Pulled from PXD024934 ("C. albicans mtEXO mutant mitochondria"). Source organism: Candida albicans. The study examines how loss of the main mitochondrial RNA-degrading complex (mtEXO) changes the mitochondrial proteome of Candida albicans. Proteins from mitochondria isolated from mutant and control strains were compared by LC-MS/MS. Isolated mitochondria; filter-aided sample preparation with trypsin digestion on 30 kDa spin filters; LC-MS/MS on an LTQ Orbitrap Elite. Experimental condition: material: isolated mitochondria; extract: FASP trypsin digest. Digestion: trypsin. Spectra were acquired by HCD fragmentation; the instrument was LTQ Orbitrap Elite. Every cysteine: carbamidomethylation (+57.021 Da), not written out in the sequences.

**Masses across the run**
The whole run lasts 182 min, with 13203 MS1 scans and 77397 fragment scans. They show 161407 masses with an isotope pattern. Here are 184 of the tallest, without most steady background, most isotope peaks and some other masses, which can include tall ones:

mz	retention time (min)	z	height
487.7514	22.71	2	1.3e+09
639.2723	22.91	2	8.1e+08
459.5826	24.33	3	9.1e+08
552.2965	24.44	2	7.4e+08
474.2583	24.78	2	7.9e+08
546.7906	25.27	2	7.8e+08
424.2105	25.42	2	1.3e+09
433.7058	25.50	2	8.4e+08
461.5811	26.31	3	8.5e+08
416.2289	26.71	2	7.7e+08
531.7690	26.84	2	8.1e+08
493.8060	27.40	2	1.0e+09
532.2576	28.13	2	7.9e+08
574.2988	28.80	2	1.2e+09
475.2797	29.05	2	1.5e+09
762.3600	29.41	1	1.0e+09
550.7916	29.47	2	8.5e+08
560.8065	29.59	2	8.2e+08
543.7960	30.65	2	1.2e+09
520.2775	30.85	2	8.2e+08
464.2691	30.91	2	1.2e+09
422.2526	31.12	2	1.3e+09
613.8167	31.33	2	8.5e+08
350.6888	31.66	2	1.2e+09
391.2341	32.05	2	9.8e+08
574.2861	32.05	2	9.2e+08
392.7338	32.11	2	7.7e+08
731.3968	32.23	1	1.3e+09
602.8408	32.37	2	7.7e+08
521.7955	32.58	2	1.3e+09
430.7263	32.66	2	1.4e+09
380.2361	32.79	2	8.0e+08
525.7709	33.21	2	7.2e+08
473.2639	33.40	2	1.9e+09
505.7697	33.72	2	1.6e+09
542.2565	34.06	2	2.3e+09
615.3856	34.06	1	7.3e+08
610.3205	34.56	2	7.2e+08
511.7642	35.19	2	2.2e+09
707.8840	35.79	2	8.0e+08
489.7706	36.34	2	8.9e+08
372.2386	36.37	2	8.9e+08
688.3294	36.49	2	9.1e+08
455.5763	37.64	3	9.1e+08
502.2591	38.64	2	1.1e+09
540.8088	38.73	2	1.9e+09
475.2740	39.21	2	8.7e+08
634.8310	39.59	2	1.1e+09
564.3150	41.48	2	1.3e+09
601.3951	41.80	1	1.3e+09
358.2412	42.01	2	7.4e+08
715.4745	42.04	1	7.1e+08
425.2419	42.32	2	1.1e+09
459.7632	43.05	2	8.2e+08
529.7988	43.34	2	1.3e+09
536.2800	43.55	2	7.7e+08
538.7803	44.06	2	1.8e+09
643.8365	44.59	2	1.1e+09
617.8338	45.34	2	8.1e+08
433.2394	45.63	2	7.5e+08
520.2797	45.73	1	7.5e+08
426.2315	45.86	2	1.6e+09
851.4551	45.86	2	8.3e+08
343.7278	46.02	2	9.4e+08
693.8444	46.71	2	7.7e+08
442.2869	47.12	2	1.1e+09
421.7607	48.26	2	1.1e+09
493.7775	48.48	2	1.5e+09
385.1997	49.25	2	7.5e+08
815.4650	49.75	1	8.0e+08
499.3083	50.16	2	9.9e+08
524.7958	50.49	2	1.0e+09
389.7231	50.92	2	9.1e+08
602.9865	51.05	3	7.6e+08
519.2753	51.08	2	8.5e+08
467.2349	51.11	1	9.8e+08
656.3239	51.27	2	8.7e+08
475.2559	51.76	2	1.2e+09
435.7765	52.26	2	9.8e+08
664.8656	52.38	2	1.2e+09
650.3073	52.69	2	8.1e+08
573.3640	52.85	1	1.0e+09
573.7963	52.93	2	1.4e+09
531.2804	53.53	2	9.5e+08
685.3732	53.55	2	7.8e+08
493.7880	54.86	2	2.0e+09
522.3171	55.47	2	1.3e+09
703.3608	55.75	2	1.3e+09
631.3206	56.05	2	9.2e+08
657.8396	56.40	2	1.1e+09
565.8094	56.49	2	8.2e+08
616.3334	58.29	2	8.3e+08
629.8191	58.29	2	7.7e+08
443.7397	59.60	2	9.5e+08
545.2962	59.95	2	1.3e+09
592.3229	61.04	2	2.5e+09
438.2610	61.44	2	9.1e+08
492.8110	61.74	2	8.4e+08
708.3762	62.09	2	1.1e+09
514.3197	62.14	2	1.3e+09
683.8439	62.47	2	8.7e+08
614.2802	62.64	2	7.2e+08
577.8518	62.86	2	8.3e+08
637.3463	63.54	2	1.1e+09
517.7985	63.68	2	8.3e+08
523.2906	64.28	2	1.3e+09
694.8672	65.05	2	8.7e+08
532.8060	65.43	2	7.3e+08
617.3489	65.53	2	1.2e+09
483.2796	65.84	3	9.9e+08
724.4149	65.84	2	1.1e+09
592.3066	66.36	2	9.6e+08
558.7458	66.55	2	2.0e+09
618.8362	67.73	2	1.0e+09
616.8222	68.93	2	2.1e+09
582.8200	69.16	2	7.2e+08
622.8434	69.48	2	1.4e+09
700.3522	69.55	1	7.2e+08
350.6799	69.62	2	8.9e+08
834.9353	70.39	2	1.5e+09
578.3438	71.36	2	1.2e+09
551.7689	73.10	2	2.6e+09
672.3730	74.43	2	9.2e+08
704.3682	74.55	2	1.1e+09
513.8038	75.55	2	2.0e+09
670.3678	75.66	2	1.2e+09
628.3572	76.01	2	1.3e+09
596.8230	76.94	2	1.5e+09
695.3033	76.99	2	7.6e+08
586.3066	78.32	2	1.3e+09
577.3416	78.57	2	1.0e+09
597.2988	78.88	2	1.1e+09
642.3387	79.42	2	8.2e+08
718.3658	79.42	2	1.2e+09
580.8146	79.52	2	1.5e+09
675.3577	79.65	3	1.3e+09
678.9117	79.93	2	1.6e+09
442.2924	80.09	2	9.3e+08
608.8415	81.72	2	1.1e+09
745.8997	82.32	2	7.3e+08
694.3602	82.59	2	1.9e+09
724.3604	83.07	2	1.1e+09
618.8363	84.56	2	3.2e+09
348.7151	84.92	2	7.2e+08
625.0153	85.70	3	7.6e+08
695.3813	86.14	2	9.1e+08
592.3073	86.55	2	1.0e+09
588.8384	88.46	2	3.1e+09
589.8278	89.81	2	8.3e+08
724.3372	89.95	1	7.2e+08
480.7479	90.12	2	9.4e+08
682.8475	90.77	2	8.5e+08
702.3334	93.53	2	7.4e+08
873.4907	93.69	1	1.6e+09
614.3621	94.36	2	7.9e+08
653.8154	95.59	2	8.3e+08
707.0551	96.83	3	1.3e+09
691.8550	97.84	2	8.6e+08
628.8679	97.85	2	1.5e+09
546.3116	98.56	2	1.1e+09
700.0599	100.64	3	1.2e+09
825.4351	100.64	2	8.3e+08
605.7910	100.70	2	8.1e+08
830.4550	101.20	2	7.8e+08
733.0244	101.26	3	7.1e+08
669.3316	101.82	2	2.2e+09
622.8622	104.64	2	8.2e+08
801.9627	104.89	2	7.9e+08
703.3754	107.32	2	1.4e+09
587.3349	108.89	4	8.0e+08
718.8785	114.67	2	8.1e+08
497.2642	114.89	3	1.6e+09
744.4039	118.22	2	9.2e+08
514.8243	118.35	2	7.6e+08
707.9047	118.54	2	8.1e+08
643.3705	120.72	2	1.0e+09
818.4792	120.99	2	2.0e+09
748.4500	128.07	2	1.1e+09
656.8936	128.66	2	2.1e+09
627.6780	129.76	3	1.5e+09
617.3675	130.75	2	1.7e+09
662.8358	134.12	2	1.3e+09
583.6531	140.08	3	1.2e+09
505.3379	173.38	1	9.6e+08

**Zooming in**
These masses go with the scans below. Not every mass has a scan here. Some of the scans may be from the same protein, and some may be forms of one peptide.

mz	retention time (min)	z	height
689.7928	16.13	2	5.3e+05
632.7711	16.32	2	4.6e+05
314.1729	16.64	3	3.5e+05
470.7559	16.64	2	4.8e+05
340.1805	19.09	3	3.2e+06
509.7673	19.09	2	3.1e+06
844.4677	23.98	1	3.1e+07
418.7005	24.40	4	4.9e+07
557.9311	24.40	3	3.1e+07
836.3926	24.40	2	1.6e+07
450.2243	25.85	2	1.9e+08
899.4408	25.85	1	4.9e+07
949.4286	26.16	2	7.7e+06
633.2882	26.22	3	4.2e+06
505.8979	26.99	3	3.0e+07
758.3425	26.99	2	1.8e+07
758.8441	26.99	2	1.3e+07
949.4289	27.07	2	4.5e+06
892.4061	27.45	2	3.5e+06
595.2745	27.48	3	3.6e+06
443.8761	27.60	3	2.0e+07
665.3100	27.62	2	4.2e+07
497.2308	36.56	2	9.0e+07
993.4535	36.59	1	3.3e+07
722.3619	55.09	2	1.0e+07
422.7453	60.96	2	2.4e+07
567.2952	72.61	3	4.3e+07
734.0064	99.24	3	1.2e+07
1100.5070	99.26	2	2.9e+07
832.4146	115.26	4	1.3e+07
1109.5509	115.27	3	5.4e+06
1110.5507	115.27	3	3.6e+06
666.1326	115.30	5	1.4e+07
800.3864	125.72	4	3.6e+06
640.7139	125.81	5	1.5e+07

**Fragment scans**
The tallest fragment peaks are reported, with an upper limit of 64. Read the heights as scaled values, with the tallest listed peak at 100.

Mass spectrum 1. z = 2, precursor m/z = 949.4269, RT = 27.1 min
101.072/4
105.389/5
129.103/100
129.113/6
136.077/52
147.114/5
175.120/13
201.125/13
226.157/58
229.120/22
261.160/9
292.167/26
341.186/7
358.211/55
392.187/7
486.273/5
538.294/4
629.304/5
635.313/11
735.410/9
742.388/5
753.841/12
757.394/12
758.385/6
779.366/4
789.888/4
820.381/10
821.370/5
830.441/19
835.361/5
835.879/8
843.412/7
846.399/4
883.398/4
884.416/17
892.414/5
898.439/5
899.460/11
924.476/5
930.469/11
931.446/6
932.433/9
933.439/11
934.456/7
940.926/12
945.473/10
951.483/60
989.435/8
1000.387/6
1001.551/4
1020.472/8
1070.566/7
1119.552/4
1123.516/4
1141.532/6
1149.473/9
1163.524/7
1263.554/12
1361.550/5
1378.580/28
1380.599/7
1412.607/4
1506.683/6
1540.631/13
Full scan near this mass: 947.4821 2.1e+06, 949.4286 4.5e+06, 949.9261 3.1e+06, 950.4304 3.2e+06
Assigned peaks: y2 = 261.160, y3 = 358.211, y4 = 486.273, y8 = 846.399, y9 = 933.439, y10 = 1020.472, y13 = 1263.554, y14 = 1378.580, y15 = 1506.683, y15 2+ = 753.841, y16 2+ = 835.361, b2 = 229.120, b3 = 392.187, b5 = 635.313, b14 = 1412.607, b15 = 1540.631, b17 2+ = 883.398, y3-NH3 = 341.186, y14-NH3 = 1361.550, a2 = 201.125, parent-NH3 2+ = 940.926, Q immonium = 101.072, Y immonium = 136.077
Top hit: DLYKDGGESSGSSEQPKN (99%)

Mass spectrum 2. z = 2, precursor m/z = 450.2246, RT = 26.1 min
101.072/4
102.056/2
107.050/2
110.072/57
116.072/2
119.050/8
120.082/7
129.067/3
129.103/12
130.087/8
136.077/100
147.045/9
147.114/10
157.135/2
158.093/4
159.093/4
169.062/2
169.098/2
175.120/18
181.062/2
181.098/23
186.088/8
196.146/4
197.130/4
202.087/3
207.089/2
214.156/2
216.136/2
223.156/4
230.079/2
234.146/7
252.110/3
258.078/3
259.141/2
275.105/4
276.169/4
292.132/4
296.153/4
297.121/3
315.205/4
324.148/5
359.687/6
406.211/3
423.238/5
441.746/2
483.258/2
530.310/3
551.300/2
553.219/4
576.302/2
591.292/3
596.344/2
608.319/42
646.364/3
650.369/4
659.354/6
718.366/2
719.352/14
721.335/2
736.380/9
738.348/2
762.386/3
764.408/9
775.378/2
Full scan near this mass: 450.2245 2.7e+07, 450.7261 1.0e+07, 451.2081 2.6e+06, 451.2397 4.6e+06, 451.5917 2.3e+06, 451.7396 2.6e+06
Assigned peaks: y1 = 175.120, y2 = 276.169, y3 = 423.238, y4 = 551.300, y5 = 608.319, y6 = 736.380, b2 = 292.132, y1-NH3 = 158.093, y2-NH3 = 259.141, y3-NH3 = 406.211, y5-NH3 = 591.292, y5-NH3 2+ = 296.153, y6-H2O = 718.366, y6-NH3 = 719.352, y6-H2O 2+ = 359.687, b2-NH3 = 275.105, internal QG = 186.088, Q immonium = 101.072, F immonium = 120.082, Y immonium = 136.077
Top hit: YQGQFTR (90%)

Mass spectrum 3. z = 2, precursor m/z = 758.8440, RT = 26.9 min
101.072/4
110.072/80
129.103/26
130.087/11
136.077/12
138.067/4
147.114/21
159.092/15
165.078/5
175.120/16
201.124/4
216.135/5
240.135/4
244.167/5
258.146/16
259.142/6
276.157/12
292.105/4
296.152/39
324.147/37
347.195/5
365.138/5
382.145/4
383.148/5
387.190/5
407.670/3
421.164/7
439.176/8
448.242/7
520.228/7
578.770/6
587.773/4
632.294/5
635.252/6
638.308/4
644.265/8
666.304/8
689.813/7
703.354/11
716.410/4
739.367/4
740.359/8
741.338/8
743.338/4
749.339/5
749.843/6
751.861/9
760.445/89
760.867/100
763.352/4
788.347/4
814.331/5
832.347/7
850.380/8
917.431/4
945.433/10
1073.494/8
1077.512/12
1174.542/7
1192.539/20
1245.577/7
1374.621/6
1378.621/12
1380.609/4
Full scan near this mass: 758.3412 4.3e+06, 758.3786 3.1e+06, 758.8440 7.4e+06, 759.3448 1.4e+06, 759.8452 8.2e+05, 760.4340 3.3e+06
Assigned peaks: y1 = 147.114, y2 = 276.157, y4 = 520.228, y5 = 635.252, y6 = 763.352, y7 = 850.380, y10 = 1077.512, y11 = 1192.539, y12 = 1378.621, y12 2+ = 689.813, b2 = 324.147, b3 = 439.176, b6 = 666.304, y1-H2O = 129.103, y1-NH3 = 130.087, y2-H2O = 258.146, y3-H2O = 387.190, y11-H2O 2+ = 587.773, b3-H2O = 421.164, a2 = 296.152, a6 = 638.308, parent-H2O 2+ = 749.339, internal IS = 201.124, internal SK = 216.135, H immonium = 110.072, W immonium = 159.092, parent-H2O 2+ isotope = 749.843
Top hit: HWDGGISKDDEEK via the M+1 peak (99%)

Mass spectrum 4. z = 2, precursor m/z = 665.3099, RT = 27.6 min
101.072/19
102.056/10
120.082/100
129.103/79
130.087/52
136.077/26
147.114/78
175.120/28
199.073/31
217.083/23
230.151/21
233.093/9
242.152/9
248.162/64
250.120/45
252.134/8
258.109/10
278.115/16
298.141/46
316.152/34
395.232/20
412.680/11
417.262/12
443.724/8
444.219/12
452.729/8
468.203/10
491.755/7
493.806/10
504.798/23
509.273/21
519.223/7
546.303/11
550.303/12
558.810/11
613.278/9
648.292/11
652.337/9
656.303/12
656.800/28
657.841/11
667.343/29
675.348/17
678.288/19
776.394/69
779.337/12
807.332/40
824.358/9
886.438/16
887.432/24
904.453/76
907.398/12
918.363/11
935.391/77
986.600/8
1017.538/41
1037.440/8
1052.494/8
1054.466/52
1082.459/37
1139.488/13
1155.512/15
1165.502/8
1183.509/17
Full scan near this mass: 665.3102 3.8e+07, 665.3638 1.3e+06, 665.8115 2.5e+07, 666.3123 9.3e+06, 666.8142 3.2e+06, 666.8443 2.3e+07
Assigned peaks: y1 = 147.114, y2 = 248.162, y3 = 395.232, y5 = 652.337, b2 = 278.115, b5 = 678.288, b6 = 807.332, b7 = 935.391, b7 2+ = 468.203, b8 = 1082.459, b9 = 1183.509, y1-H2O = 129.103, y1-NH3 = 130.087, y2-H2O = 230.151, b7-NH3 = 918.363, b9-H2O = 1165.502, a2 = 250.120, a6 = 779.337, a7 = 907.398, a8 = 1054.466, a9 = 1155.512, parent-H2O 2+ = 656.303, parent-NH3 2+ = 656.800, internal EQ = 258.109, Q immonium = 101.072, E immonium = 102.056, F immonium = 120.082, Y immonium = 136.077
Top hit: NYERDEQFTK (99%)

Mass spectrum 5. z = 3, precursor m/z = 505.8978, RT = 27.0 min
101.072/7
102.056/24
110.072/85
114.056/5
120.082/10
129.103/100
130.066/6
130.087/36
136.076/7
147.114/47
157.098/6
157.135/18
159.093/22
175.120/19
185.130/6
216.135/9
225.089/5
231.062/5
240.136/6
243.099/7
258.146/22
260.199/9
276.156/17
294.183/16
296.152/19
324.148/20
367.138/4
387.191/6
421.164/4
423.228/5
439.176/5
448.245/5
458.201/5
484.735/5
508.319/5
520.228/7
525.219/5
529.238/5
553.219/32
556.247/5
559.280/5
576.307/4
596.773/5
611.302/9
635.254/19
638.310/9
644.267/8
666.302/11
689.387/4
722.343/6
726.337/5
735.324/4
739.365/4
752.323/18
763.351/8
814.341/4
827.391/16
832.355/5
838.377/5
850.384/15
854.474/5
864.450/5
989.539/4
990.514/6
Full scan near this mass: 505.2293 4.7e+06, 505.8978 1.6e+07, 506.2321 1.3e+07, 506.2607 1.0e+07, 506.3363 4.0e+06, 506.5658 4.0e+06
Assigned peaks: y1 = 147.114, y2 = 276.156, y4 = 520.228, y5 = 635.254, y6 = 763.351, y7 = 850.384, y11 2+ = 596.773, b2 = 324.148, b3 = 439.176, b5 = 553.219, b6 = 666.302, b10 2+ = 556.247, y1-H2O = 129.103, y1-NH3 = 130.087, y2-H2O = 258.146, y3-H2O = 387.191, b3-H2O = 421.164, b7-H2O = 735.324, a2 = 296.152, a6 = 638.310, internal SK = 216.135, internal DD = 231.062, E immonium = 102.056, H immonium = 110.072, W immonium = 159.093
Top hit: HWDGGISKDDEEK (99%)

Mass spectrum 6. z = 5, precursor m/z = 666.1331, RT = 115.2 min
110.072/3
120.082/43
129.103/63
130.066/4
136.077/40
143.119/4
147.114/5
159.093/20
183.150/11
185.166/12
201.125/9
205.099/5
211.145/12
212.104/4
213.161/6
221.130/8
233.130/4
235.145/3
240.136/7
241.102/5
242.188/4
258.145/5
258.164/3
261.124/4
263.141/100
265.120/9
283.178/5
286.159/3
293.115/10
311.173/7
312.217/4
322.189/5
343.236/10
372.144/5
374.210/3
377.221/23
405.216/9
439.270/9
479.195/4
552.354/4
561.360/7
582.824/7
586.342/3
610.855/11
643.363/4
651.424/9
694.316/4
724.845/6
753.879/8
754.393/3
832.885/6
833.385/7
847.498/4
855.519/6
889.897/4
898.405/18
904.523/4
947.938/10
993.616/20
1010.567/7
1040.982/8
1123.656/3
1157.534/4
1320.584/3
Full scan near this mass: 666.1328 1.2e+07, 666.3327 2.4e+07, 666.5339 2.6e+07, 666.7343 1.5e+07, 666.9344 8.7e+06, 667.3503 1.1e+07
Assigned peaks: y1 = 147.114, y9 = 1157.534, y10 = 1320.584, y11 2+ = 724.845, y13 2+ = 832.885, y14 2+ = 898.405, y15 2+ = 947.938, y16 2+ = 1040.982, y16 3+ = 694.316, b2 = 213.161, b6 = 552.354, b7 = 651.424, b9 = 855.519, y1-H2O = 129.103, y14-NH3 2+ = 889.897, b4-NH3 2+ = 211.145, a2 = 185.166, internal PGG = 212.104, internal KPG = 283.178, internal PGGV = 311.173, internal YEW = 479.195, H immonium = 110.072, F immonium = 120.082, Y immonium = 136.077, W immonium = 159.093, y13 2+ isotope = 833.385
Top hit: VLKPGGVFGVYEWVMTDKYDETNEEHRK (90%)

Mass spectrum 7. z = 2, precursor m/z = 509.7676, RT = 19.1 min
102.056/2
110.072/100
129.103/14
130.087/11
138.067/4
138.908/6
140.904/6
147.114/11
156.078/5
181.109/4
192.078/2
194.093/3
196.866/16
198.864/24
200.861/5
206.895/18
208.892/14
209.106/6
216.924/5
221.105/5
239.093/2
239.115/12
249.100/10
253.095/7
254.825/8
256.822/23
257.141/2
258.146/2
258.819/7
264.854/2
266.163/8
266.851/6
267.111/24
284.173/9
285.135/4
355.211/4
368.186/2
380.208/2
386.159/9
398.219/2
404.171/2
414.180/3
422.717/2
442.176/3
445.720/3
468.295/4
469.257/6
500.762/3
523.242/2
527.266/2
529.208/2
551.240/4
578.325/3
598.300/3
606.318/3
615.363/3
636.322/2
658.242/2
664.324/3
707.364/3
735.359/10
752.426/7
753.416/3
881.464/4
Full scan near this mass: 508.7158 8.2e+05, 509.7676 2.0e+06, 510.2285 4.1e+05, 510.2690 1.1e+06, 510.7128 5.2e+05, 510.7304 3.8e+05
Assigned peaks: y1 = 147.114, y2 = 284.173, y3 = 355.211, y4 = 468.295, y5 = 615.363, y6 = 752.426, y7 = 881.464, b2 = 267.111, b3 = 404.171, b4 = 551.240, b5 = 664.324, b6 = 735.359, b6 2+ = 368.186, y1-H2O = 129.103, y1-NH3 = 130.087, y2-H2O = 266.163, b2-H2O = 249.100, b3-H2O = 386.159, a2 = 239.115, a4 = 523.242, a6 = 707.364, parent-H2O 2+ = 500.762, internal AH-CO = 181.109, internal AH = 209.106, internal HF-CO = 257.141, internal HF = 285.135, internal HFL = 398.219, internal EHF = 414.180, internal HFLA = 469.257, internal EHFL = 527.266, E immonium = 102.056, H immonium = 110.072
Top hit: HEHFLAHK (99%)

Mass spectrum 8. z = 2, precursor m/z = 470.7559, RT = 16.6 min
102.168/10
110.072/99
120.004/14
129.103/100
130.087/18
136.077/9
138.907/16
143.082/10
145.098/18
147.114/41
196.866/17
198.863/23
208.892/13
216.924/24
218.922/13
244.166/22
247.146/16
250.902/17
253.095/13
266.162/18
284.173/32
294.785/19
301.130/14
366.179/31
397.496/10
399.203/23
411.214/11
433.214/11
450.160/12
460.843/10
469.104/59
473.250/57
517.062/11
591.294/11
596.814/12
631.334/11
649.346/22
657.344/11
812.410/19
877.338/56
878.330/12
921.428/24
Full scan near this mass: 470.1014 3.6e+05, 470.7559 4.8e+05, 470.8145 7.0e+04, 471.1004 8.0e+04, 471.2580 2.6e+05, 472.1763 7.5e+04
Assigned peaks: y1 = 147.114, y2 = 284.173, y3 = 399.203, y5 = 649.346, y6 = 812.410, b5 = 657.344, y1-H2O = 129.103, y1-NH3 = 130.087, y2-H2O = 266.162, y5-H2O = 631.334, b3-H2O = 411.214, internal HLD = 366.179, H immonium = 110.072, Y immonium = 136.077
Top hit: KYHLDHK (99%)

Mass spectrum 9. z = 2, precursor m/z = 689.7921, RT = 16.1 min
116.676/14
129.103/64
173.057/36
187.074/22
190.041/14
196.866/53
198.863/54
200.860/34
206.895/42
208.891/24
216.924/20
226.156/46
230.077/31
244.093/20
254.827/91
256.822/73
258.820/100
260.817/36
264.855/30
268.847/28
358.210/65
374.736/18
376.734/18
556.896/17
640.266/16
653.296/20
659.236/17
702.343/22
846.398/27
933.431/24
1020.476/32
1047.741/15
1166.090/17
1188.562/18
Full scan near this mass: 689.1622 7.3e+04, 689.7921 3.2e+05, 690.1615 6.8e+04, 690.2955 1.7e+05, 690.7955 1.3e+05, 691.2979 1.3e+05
Compared with scan 1, the neutral mass is about 519.27 Da lighter. The peaks in common include that scan's y3, y8 and y9.
Assigned peaks: y3 = 358.210, y6 = 702.343, y8 = 846.398, y9 = 933.431, b2 = 173.057, b3 = 230.077, internal GGE = 244.093
Top hit: DGGESSGSSEQPKN (99%)

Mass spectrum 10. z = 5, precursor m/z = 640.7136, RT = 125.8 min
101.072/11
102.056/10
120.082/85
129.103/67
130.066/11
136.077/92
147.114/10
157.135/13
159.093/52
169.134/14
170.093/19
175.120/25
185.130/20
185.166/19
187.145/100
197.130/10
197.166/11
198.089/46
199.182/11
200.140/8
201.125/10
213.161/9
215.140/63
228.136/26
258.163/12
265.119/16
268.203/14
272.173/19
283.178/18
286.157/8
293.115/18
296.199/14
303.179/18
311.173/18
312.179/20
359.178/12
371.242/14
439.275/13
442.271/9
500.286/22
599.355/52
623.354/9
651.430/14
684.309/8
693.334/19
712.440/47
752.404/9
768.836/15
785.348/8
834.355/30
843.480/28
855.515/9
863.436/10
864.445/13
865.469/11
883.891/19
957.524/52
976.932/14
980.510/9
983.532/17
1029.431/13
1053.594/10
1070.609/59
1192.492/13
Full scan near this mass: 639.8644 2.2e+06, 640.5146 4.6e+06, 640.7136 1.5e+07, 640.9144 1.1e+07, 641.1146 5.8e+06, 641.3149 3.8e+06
Assigned peaks: y1 = 175.120, y2 = 312.179, y5 = 684.309, y8 = 1029.431, y9 = 1192.492, y12 2+ = 768.836, y13 2+ = 834.355, y14 2+ = 883.891, y15 2+ = 976.932, b2 = 213.161, b7 = 651.430, b9 = 855.515, a2 = 185.166, internal KPG = 283.178, internal PGGV = 311.173, E immonium = 102.056, F immonium = 120.082, Y immonium = 136.077, W immonium = 159.093
Top hit: VLKPGGVFGVYEWVMTDKYDETNEEHR via the M+1 peak (99%)

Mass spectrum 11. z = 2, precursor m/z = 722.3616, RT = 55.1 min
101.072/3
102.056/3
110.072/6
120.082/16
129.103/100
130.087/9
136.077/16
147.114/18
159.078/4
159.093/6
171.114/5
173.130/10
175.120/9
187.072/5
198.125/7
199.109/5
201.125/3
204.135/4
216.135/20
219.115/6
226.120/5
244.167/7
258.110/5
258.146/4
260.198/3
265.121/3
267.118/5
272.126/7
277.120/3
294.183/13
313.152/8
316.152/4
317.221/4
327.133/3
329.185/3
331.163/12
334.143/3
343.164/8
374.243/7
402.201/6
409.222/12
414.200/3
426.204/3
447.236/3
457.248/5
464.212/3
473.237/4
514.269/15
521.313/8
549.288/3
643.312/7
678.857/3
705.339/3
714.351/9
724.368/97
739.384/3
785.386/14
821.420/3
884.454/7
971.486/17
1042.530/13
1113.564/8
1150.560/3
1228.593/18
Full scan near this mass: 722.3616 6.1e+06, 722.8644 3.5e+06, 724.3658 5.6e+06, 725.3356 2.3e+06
Assigned peaks: y1 = 147.114, y2 = 294.183, y3 = 457.248, y4 = 514.269, y5 = 643.312, y6 = 714.351, y7 = 785.386, y8 = 884.454, y9 = 971.486, y10 = 1042.530, y11 = 1113.564, y12 = 1228.593, b2 = 216.135, b3 = 331.163, b4 = 402.201, b5 = 473.237, y1-H2O = 129.103, y1-NH3 = 130.087, b2-H2O = 198.125, b2-NH3 = 199.109, b3-H2O = 313.152, internal DAA = 258.110, internal ASV = 258.146, internal AAE = 272.126, internal AASV = 329.185, E immonium = 102.056, F immonium = 120.082, Y immonium = 136.077
Top hit: SKDAASVAAEGYFK (99%)

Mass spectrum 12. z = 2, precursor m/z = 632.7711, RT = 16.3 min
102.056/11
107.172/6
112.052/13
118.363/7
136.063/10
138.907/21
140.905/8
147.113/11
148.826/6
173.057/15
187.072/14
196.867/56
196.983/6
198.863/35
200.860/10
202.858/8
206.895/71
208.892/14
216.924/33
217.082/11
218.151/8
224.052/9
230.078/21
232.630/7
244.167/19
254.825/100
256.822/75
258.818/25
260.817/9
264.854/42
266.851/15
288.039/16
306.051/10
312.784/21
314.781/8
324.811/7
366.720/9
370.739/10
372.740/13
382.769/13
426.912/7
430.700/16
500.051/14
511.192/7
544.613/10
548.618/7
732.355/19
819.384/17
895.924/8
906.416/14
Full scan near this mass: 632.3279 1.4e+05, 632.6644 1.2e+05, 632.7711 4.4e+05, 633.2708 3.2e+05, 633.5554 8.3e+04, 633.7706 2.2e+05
Relative to scan 9, this peptide measures about 114.04 Da lighter. The peaks in common include scan 9's b2 and b3. Shifted by that mass: scan 9's y3 to 244.167 (y2 here), y8 to 732.355 (y7 here), y9 to 819.384 (y8 here).
Assigned peaks: y1 = 147.113, y2 = 244.167, y7 = 732.355, y8 = 819.384, y9 = 906.416, b2 = 173.057, b3 = 230.078, E immonium = 102.056
Top hit: DGGESSGSSEQPK (90%)

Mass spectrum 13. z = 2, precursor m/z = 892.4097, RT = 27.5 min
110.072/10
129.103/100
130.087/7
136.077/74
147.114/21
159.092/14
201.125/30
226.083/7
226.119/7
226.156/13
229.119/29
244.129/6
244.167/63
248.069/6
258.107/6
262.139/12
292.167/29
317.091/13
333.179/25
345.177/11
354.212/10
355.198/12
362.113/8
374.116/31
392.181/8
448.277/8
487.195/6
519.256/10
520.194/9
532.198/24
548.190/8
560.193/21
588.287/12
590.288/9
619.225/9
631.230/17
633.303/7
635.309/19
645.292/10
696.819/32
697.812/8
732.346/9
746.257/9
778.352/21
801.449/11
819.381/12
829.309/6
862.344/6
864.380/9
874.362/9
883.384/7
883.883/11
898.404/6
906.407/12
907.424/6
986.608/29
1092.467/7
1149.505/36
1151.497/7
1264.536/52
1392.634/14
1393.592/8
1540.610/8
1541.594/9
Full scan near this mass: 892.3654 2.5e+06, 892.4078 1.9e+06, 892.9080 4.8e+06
Relative to scan 1, this peptide measures about 114.03 Da lighter. Recurring here: scan 1's b2, b3, b5 and b15. Shifted by that mass, divided by the ion's charge: that scan's y13 to 1149.505 (y12 here), y14 to 1264.536 (y13 here), y15 to 1392.634 (y14 here), y15 2+ to 696.819 (y14 2+ here), y16 2+ to 778.352 (y15 2+ here).
Assigned peaks: y1 = 147.114, y2 = 244.167, y5 = 588.287, y7 = 732.346, y8 = 819.381, y9 = 906.407, y11 = 1092.467, y12 = 1149.505, y13 = 1264.536, y14 = 1392.634, y14 2+ = 696.819, y15 2+ = 778.352, b2 = 229.119, b3 = 392.181, b5 = 635.309, b15 = 1540.610, y1-H2O = 129.103, y1-NH3 = 130.087, y2-H2O = 226.156, y3-H2O = 354.212, y3-NH3 = 355.198, a2 = 201.125, parent-H2O 2+ = 883.384, parent-NH3 2+ = 883.883, internal QP = 226.119, internal KD = 244.129, internal EQ = 258.107, internal YK = 292.167, Y immonium = 136.077
Top hit: DLYKDGGESSGSSEQPK (99%)

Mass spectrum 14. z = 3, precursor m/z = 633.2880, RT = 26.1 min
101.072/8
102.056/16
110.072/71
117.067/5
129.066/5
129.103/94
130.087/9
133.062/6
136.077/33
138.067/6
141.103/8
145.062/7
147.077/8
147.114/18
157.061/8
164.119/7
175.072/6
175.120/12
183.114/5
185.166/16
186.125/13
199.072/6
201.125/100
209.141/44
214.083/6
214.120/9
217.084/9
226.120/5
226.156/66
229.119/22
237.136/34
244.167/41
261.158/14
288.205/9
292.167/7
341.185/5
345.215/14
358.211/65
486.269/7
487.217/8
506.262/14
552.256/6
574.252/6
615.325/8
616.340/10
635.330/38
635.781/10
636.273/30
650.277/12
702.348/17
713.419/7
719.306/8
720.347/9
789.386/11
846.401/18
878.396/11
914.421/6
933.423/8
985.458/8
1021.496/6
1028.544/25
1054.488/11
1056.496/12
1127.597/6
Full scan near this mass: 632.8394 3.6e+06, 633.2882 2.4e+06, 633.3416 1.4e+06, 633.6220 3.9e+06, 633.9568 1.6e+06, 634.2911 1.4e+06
The same neutral mass as scan 1, at another charge. Shared peaks include scan 1's b2, y2, y3, y4 and y8.
Assigned peaks: y1 = 133.062, y2 = 261.158, y3 = 358.211, y4 = 486.269, y6 = 702.348, y7 = 789.386, y8 = 846.401, b2 = 229.119, b8 = 878.396, y3-NH3 = 341.185, a2 = 201.125, Q immonium = 101.072, E immonium = 102.056, Y immonium = 136.077
Top hit: DLYKDGGESSGSSEQPKN (99%)
Probable co-eluting peptide: HVNNSPALSTPK, charge 2, m/z 632.84; its peaks: y1 = 147.114, b2 = 237.136, y2 = 244.167, y3 = 345.215, b5 = 552.256, b7 = 720.347, y10 = 1028.544

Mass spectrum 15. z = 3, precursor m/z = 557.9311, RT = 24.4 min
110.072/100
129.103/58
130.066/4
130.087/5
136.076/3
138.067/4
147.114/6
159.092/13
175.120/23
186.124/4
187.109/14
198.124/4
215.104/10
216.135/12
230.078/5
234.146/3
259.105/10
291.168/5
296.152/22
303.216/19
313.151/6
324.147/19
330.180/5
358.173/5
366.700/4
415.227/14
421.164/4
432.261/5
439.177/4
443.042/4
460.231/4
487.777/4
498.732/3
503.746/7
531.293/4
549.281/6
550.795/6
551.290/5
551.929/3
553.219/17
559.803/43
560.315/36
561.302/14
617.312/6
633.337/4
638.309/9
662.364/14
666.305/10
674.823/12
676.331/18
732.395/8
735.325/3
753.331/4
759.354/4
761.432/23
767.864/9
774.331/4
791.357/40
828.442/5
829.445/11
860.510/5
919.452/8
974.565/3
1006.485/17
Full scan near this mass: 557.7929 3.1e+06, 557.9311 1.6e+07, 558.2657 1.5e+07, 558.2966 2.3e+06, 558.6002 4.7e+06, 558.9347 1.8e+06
Relative to scan 5, this peptide measures about 156.10 Da heavier. Recurring here: scan 5's b2, b3, b5 and b6. Shifted by that mass: scan 5's y1 to 303.216 (y2 here), y2 to 432.261 (y3 here), y4 to 676.331 (y5 here), y5 to 791.357 (y6 here), y6 to 919.452 (y7 here).
Assigned peaks: y1 = 175.120, y2 = 303.216, y3 = 432.261, y4 = 561.302, y5 = 676.331, y6 = 791.357, y7 = 919.452, y7 2+ = 460.231, y8 = 1006.485, y8 2+ = 503.746, y11 2+ = 617.312, y12 2+ = 674.823, y13 2+ = 767.864, b2 = 324.147, b3 = 439.177, b5 = 553.219, b6 = 666.305, b7 = 753.331, b9 2+ = 498.732, y6-NH3 = 774.331, y13-NH3 2+ = 759.354, b3-H2O = 421.164, b7-H2O = 735.325, a2 = 296.152, a6 = 638.309, parent-H2O 3+ = 551.929, internal SK-H2O = 198.124, internal SK = 216.135, internal DGG = 230.078, H immonium = 110.072, W immonium = 159.092
Top hit: HWDGGISKDDEEKR (99%)

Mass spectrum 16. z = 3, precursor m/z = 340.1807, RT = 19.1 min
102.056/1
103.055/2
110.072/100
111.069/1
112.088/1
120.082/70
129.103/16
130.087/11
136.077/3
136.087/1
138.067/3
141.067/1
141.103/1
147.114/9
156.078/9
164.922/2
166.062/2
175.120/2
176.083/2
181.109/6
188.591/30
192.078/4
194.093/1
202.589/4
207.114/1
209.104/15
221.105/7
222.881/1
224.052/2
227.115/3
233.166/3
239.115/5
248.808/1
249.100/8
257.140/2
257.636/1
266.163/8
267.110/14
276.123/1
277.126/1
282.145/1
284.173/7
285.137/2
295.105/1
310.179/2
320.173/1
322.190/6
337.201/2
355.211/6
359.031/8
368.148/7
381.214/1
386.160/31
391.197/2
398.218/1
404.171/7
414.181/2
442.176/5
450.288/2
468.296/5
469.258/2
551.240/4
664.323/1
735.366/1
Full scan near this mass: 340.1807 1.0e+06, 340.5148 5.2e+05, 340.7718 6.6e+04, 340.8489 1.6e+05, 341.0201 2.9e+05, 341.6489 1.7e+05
Same neutral mass as scan 7, in a different charge state and at about the same time. Recurring here: that scan's b3, b4, b5, b6, y1, y2, y3 and y4.
Assigned peaks: y1 = 147.114, y2 = 284.173, y3 = 355.211, y4 = 468.296, b2 = 267.110, b3 = 404.171, b3 2+ = 202.589, b4 = 551.240, b4 2+ = 276.123, b5 = 664.323, b6 = 735.366, y1-H2O = 129.103, y1-NH3 = 130.087, y2-H2O = 266.163, y3-H2O = 337.201, y4-H2O = 450.288, b2-H2O = 249.100, b3-H2O = 386.160, a2 = 239.115, internal AH-CO = 181.109, internal AH = 209.104, internal HF-CO = 257.140, internal HF = 285.137, internal LAH = 322.190, internal HFL = 398.218, internal EHF = 414.181, internal HFLA = 469.258, E immonium = 102.056, H immonium = 110.072, F immonium = 120.082
Top hit: HEHFLAHK (99%)

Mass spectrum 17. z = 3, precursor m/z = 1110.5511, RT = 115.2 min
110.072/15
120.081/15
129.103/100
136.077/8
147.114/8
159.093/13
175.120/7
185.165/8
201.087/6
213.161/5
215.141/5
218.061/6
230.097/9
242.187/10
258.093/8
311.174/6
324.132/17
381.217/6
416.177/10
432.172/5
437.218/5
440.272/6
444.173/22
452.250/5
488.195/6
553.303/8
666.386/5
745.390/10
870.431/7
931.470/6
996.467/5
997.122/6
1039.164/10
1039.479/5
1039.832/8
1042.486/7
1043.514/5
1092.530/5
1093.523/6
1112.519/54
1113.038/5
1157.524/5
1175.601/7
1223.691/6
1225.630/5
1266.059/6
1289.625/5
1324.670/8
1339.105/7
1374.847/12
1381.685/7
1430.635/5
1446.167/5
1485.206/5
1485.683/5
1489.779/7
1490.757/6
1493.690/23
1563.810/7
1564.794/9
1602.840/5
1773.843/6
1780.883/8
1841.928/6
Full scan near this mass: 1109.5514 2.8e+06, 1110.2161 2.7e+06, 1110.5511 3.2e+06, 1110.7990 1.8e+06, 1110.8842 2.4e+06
Assigned peaks: y1 = 147.114, y3 = 440.272, y8 = 1042.486, y9 = 1157.524, y25 2+ = 1493.690, b2 = 213.161, y1-H2O = 129.103, b17-NH3 2+ = 931.470, a2 = 185.165, H immonium = 110.072, F immonium = 120.081, Y immonium = 136.077, W immonium = 159.093
Top hit: VLKPGGVFGVYEWVMTDKYDETNEEHRK via the M+3 peak (60%); or none of these (40%)

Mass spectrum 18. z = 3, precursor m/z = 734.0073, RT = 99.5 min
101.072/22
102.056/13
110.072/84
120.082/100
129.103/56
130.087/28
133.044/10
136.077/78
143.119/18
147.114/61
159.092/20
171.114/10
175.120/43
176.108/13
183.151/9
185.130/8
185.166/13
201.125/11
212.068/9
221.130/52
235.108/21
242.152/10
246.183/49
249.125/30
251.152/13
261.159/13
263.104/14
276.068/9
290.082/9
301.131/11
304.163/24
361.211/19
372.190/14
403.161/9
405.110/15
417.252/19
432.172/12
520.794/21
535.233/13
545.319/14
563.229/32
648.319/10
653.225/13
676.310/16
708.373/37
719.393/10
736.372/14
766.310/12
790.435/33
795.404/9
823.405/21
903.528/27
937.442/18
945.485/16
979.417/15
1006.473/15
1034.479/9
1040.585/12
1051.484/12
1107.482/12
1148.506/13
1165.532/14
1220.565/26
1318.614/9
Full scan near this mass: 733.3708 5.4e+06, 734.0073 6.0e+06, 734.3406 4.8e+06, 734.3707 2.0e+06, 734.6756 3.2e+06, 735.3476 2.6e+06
Assigned peaks: y1 = 175.120, y2 = 304.163, y3 = 417.252, y5 = 708.373, y6 = 823.405, y7 = 937.442, y8 = 1051.484, y9 = 1165.532, b2 = 249.125, b5 = 653.225, b6 = 766.310, y9-NH3 = 1148.506, y11-NH3 = 1318.614, a2 = 221.130, internal DCE = 405.110, Q immonium = 101.072, E immonium = 102.056, F immonium = 120.082, C(cam) immonium = 133.044, Y immonium = 136.077
Top hit: FTDCEIVGLNNNDYQIER (99%)
Probable co-eluting peptide: DFYHLSTAAVDVK, charge 2, m/z 733.37; its peaks: y1 = 147.114, y2 = 246.183, b2 = 263.104, y3 = 361.211, b4 = 563.229, b5 = 676.310, y8 = 790.435, b9 = 1006.473, y10 = 1040.585, b11 = 1220.565

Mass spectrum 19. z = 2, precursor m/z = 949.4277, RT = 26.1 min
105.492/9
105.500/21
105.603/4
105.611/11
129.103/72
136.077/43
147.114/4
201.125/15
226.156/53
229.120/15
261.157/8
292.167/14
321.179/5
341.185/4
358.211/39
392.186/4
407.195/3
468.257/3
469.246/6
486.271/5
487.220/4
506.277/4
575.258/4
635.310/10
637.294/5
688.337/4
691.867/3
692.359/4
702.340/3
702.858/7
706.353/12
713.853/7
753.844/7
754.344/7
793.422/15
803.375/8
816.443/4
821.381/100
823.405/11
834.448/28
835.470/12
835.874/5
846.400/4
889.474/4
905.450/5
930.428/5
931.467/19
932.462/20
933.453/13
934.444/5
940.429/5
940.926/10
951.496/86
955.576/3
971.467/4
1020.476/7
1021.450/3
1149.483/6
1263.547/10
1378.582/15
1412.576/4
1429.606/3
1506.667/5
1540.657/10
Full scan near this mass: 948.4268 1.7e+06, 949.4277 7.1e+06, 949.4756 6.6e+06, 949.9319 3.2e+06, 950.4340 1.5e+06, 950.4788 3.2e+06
Same neutral mass as scan 14, at another charge and at about the same time. Recurring here: scan 14's b2, y2, y3, y4, y6 and y8.
Assigned peaks: y2 = 261.157, y3 = 358.211, y4 = 486.271, y6 = 702.340, y8 = 846.400, y10 = 1020.476, y11 2+ = 575.258, y13 = 1263.547, y14 = 1378.582, y15 = 1506.667, y15 2+ = 753.844, b2 = 229.120, b3 = 392.186, b5 = 635.310, b14 = 1412.576, b15 = 1540.657, y3-NH3 = 341.185, y4-H2O = 468.257, y4-NH3 = 469.246, a2 = 201.125, parent-H2O 2+ = 940.429, parent-NH3 2+ = 940.926, internal YKD = 407.195, Y immonium = 136.077, y15 2+ isotope = 754.344
Top hit: DLYKDGGESSGSSEQPKN (99%)

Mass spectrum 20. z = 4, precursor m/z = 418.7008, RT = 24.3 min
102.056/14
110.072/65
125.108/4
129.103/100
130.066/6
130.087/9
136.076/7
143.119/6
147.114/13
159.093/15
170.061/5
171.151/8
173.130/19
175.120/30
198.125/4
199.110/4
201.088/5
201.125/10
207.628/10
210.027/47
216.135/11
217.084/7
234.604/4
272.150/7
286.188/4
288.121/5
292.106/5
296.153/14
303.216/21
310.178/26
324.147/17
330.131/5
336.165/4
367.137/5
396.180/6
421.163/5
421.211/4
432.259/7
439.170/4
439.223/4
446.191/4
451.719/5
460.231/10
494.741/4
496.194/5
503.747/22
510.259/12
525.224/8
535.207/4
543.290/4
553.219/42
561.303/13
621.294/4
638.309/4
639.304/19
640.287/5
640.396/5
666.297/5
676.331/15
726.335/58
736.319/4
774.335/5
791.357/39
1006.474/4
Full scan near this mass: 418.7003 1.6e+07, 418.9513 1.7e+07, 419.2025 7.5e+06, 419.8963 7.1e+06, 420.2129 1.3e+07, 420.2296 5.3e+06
The same neutral mass as scan 15, at another charge and at about the same time. Recurring here: that scan's y1, y2, y3, y4, y5, y6, y7 2+ and y8 2+.
Assigned peaks: y1 = 175.120, y2 = 303.216, y3 = 432.259, y4 = 561.303, y5 = 676.331, y6 = 791.357, y6 2+ = 396.180, y7 2+ = 460.231, y8 2+ = 503.747, y8 3+ = 336.165, b2 = 324.147, b3 = 439.170, b4 = 496.194, b5 = 553.219, b6 = 666.297, y2-NH3 = 286.188, y3-H2O 2+ = 207.628, y4-H2O = 543.290, y4-H2O 2+ = 272.150, y6-NH3 = 774.335, y7-NH3 2+ = 451.719, y8-H2O 2+ = 494.741, b3-H2O = 421.163, b5-H2O = 535.207, a2 = 296.153, a5 = 525.224, a6 = 638.309, internal IS-CO = 173.130, internal SK-H2O = 198.125, internal IS = 201.125, internal SK = 216.135, internal SKDD = 446.191, E immonium = 102.056, H immonium = 110.072, W immonium = 159.093
Top hit: HWDGGISKDDEEKR (99%)

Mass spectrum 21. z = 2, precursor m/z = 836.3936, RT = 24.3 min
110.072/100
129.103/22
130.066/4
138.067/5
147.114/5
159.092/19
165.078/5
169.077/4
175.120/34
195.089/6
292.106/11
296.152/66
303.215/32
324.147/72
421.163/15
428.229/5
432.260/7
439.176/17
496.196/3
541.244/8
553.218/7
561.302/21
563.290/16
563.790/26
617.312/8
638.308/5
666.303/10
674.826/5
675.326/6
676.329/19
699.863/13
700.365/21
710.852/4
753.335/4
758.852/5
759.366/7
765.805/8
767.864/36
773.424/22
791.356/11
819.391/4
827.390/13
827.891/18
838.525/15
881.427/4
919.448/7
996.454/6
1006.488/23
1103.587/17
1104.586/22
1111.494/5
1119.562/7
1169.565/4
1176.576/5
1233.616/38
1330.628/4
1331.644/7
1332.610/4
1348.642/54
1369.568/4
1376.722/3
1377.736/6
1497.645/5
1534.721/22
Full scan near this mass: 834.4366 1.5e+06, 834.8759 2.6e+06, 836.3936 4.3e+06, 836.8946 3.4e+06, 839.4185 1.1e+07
Same neutral mass as scan 15, at another charge and at about the same time. Shared peaks include that scan's y4, y5, y6, y7, y8, y11 2+, y12 2+ and y13 2+.
Assigned peaks: y1 = 175.120, y2 = 303.215, y3 = 432.260, y4 = 561.302, y5 = 676.329, y6 = 791.356, y7 = 919.448, y8 = 1006.488, y9 = 1119.562, y10 = 1176.576, y11 = 1233.616, y11 2+ = 617.312, y12 = 1348.642, y12 2+ = 674.826, y13 = 1534.721, y13 2+ = 767.864, b2 = 324.147, b3 = 439.176, b4 = 496.196, b5 = 553.218, b6 = 666.303, b7 = 753.335, b8 = 881.427, b9 = 996.454, b10 = 1111.494, b12 = 1369.568, y12-H2O = 1330.628, y13-H2O 2+ = 758.852, b3-H2O = 421.163, a2 = 296.152, a6 = 638.308, parent-H2O 2+ = 827.390, parent-NH3 2+ = 827.891, H immonium = 110.072, W immonium = 159.092, y12 2+ isotope = 675.326
Top hit: HWDGGISKDDEEKR (99%)

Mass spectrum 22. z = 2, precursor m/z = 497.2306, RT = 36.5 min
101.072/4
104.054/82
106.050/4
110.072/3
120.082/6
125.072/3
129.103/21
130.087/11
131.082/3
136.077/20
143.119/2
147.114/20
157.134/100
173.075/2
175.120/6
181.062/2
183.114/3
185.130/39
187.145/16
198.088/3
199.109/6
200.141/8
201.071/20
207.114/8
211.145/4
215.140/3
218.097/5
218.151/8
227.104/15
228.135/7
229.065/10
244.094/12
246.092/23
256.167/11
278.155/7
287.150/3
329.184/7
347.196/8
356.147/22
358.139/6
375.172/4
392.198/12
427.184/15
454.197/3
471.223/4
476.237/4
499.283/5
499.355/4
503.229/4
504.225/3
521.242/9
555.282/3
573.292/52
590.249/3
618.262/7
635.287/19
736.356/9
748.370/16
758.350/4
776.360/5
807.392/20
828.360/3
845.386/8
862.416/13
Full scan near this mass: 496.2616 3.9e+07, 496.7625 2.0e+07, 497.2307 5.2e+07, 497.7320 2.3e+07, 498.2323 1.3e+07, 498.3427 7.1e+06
Assigned peaks: y1 = 147.114, y2 = 278.155, y3 = 392.198, y4 = 521.242, y5 = 635.287, y6 = 748.370, y7 = 862.416, b2 = 246.092, y1-H2O = 129.103, y1-NH3 = 130.087, y3-NH3 = 375.172, y4-H2O = 503.229, y5-NH3 = 618.262, y7-NH3 = 845.386, b2-NH3 = 229.065, a2 = 218.097, internal NEN = 358.139, internal NLNE = 471.223, M immonium = 104.054
Top hit: MNLNENMK (99%)

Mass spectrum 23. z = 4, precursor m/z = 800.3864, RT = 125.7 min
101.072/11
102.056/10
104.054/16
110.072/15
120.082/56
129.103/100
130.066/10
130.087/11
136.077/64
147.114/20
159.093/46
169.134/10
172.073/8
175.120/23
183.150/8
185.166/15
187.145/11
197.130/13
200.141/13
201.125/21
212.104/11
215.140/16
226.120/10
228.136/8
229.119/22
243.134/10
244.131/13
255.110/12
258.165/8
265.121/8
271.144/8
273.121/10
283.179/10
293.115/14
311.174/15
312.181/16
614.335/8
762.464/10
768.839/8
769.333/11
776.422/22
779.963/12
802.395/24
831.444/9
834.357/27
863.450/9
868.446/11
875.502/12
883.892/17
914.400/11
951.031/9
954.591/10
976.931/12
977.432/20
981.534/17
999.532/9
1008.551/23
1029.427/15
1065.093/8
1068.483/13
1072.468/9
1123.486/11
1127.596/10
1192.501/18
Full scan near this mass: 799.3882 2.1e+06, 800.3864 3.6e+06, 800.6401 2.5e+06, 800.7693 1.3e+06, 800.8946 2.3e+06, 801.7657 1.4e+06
Compared with scan 6, the neutral mass is about 128.11 Da lighter. Shifted by that mass, divided by the ion's charge: that scan's y9 to 1029.427 (y8 here), y13 2+ to 768.839 (y12 2+ here), y14 2+ to 834.357 (y13 2+ here), y15 2+ to 883.892 (y14 2+ here), y16 2+ to 976.931 (y15 2+ here).
Assigned peaks: y1 = 175.120, y2 = 312.181, y7 = 914.400, y8 = 1029.427, y9 = 1192.501, y12 2+ = 768.839, y13 2+ = 834.357, y14 2+ = 883.892, y15 2+ = 976.931, b10 = 954.591, a2 = 185.166, internal PGG = 212.104, internal KPG = 283.179, internal PGGV = 311.174, E immonium = 102.056, M immonium = 104.054, H immonium = 110.072, F immonium = 120.082, Y immonium = 136.077, W immonium = 159.093, y15 2+ isotope = 977.432
Top hit: VLKPGGVFGVYEWVMTDKYDETNEEHR (90%)

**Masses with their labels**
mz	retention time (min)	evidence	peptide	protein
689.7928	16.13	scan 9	DGGESSGSSEQPKN	SSC1
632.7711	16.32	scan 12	DGGESSGSSEQPK	SSC1
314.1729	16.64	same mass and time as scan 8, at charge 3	KYHLDHK	ERG6
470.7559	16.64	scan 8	KYHLDHK	ERG6
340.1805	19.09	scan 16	HEHFLAHK	ERG6
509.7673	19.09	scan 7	HEHFLAHK	ERG6
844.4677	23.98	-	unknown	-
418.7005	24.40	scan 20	HWDGGISKDDEEKR	ERG6
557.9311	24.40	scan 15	HWDGGISKDDEEKR	ERG6
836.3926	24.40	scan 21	HWDGGISKDDEEKR	ERG6
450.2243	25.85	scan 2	YQGQFTR	NADH-ubiquinone oxidoreductase B12 subunit (A0A1D8PEJ9)
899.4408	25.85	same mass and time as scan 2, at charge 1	YQGQFTR	NADH-ubiquinone oxidoreductase B12 subunit (A0A1D8PEJ9)
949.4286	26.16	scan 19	DLYKDGGESSGSSEQPKN	SSC1
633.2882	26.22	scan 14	DLYKDGGESSGSSEQPKN	SSC1
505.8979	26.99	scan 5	HWDGGISKDDEEK	ERG6
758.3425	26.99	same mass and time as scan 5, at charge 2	HWDGGISKDDEEK	ERG6
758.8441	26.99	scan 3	HWDGGISKDDEEK via the M+1 peak	ERG6
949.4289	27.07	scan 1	DLYKDGGESSGSSEQPKN	SSC1
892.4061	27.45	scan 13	DLYKDGGESSGSSEQPK	SSC1
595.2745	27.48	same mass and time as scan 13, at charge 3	DLYKDGGESSGSSEQPK	SSC1
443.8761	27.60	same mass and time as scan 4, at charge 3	NYERDEQFTK	ERG6
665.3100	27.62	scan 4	NYERDEQFTK	ERG6
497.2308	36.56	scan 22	MNLNENMK	ERG6
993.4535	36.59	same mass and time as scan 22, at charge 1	MNLNENMK	ERG6
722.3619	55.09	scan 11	SKDAASVAAEGYFK	ERG6
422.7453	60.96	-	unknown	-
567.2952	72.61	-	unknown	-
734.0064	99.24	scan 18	FTDCEIVGLNNNDYQIER	ERG6
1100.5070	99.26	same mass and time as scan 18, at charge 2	FTDCEIVGLNNNDYQIER	ERG6
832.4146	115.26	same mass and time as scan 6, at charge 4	VLKPGGVFGVYEWVMTDKYDETNEEHRK	ERG6
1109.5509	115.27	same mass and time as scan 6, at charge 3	VLKPGGVFGVYEWVMTDKYDETNEEHRK	ERG6
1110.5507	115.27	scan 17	VLKPGGVFGVYEWVMTDKYDETNEEHRK via the M+3 peak (uncertain)	ERG6, if the peptide is right
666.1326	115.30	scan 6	VLKPGGVFGVYEWVMTDKYDETNEEHRK	ERG6
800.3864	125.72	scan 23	VLKPGGVFGVYEWVMTDKYDETNEEHR	ERG6
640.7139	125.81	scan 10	VLKPGGVFGVYEWVMTDKYDETNEEHR via the M+1 peak	ERG6

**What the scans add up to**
- Scans 1, 9, 12, 13, 14 and 19: 4 peptides of Heat shock protein SSC1, mitochondrial (SSC1, P83784). These scans cover residues 631-648 of its 648 residues.
- Scans 3, 4, 5, 6, 7, 8, 10, 11, 15, 16, 18, 20, 21, 22 and 23: 10 peptides of Sterol 24-C-methyltransferase (ERG6, O74198). These scans cover residues 10-19, 38-65, 110-125, 143-160, 167-173 and 216-243 of its 376 residues. Scan 17 may belong here too.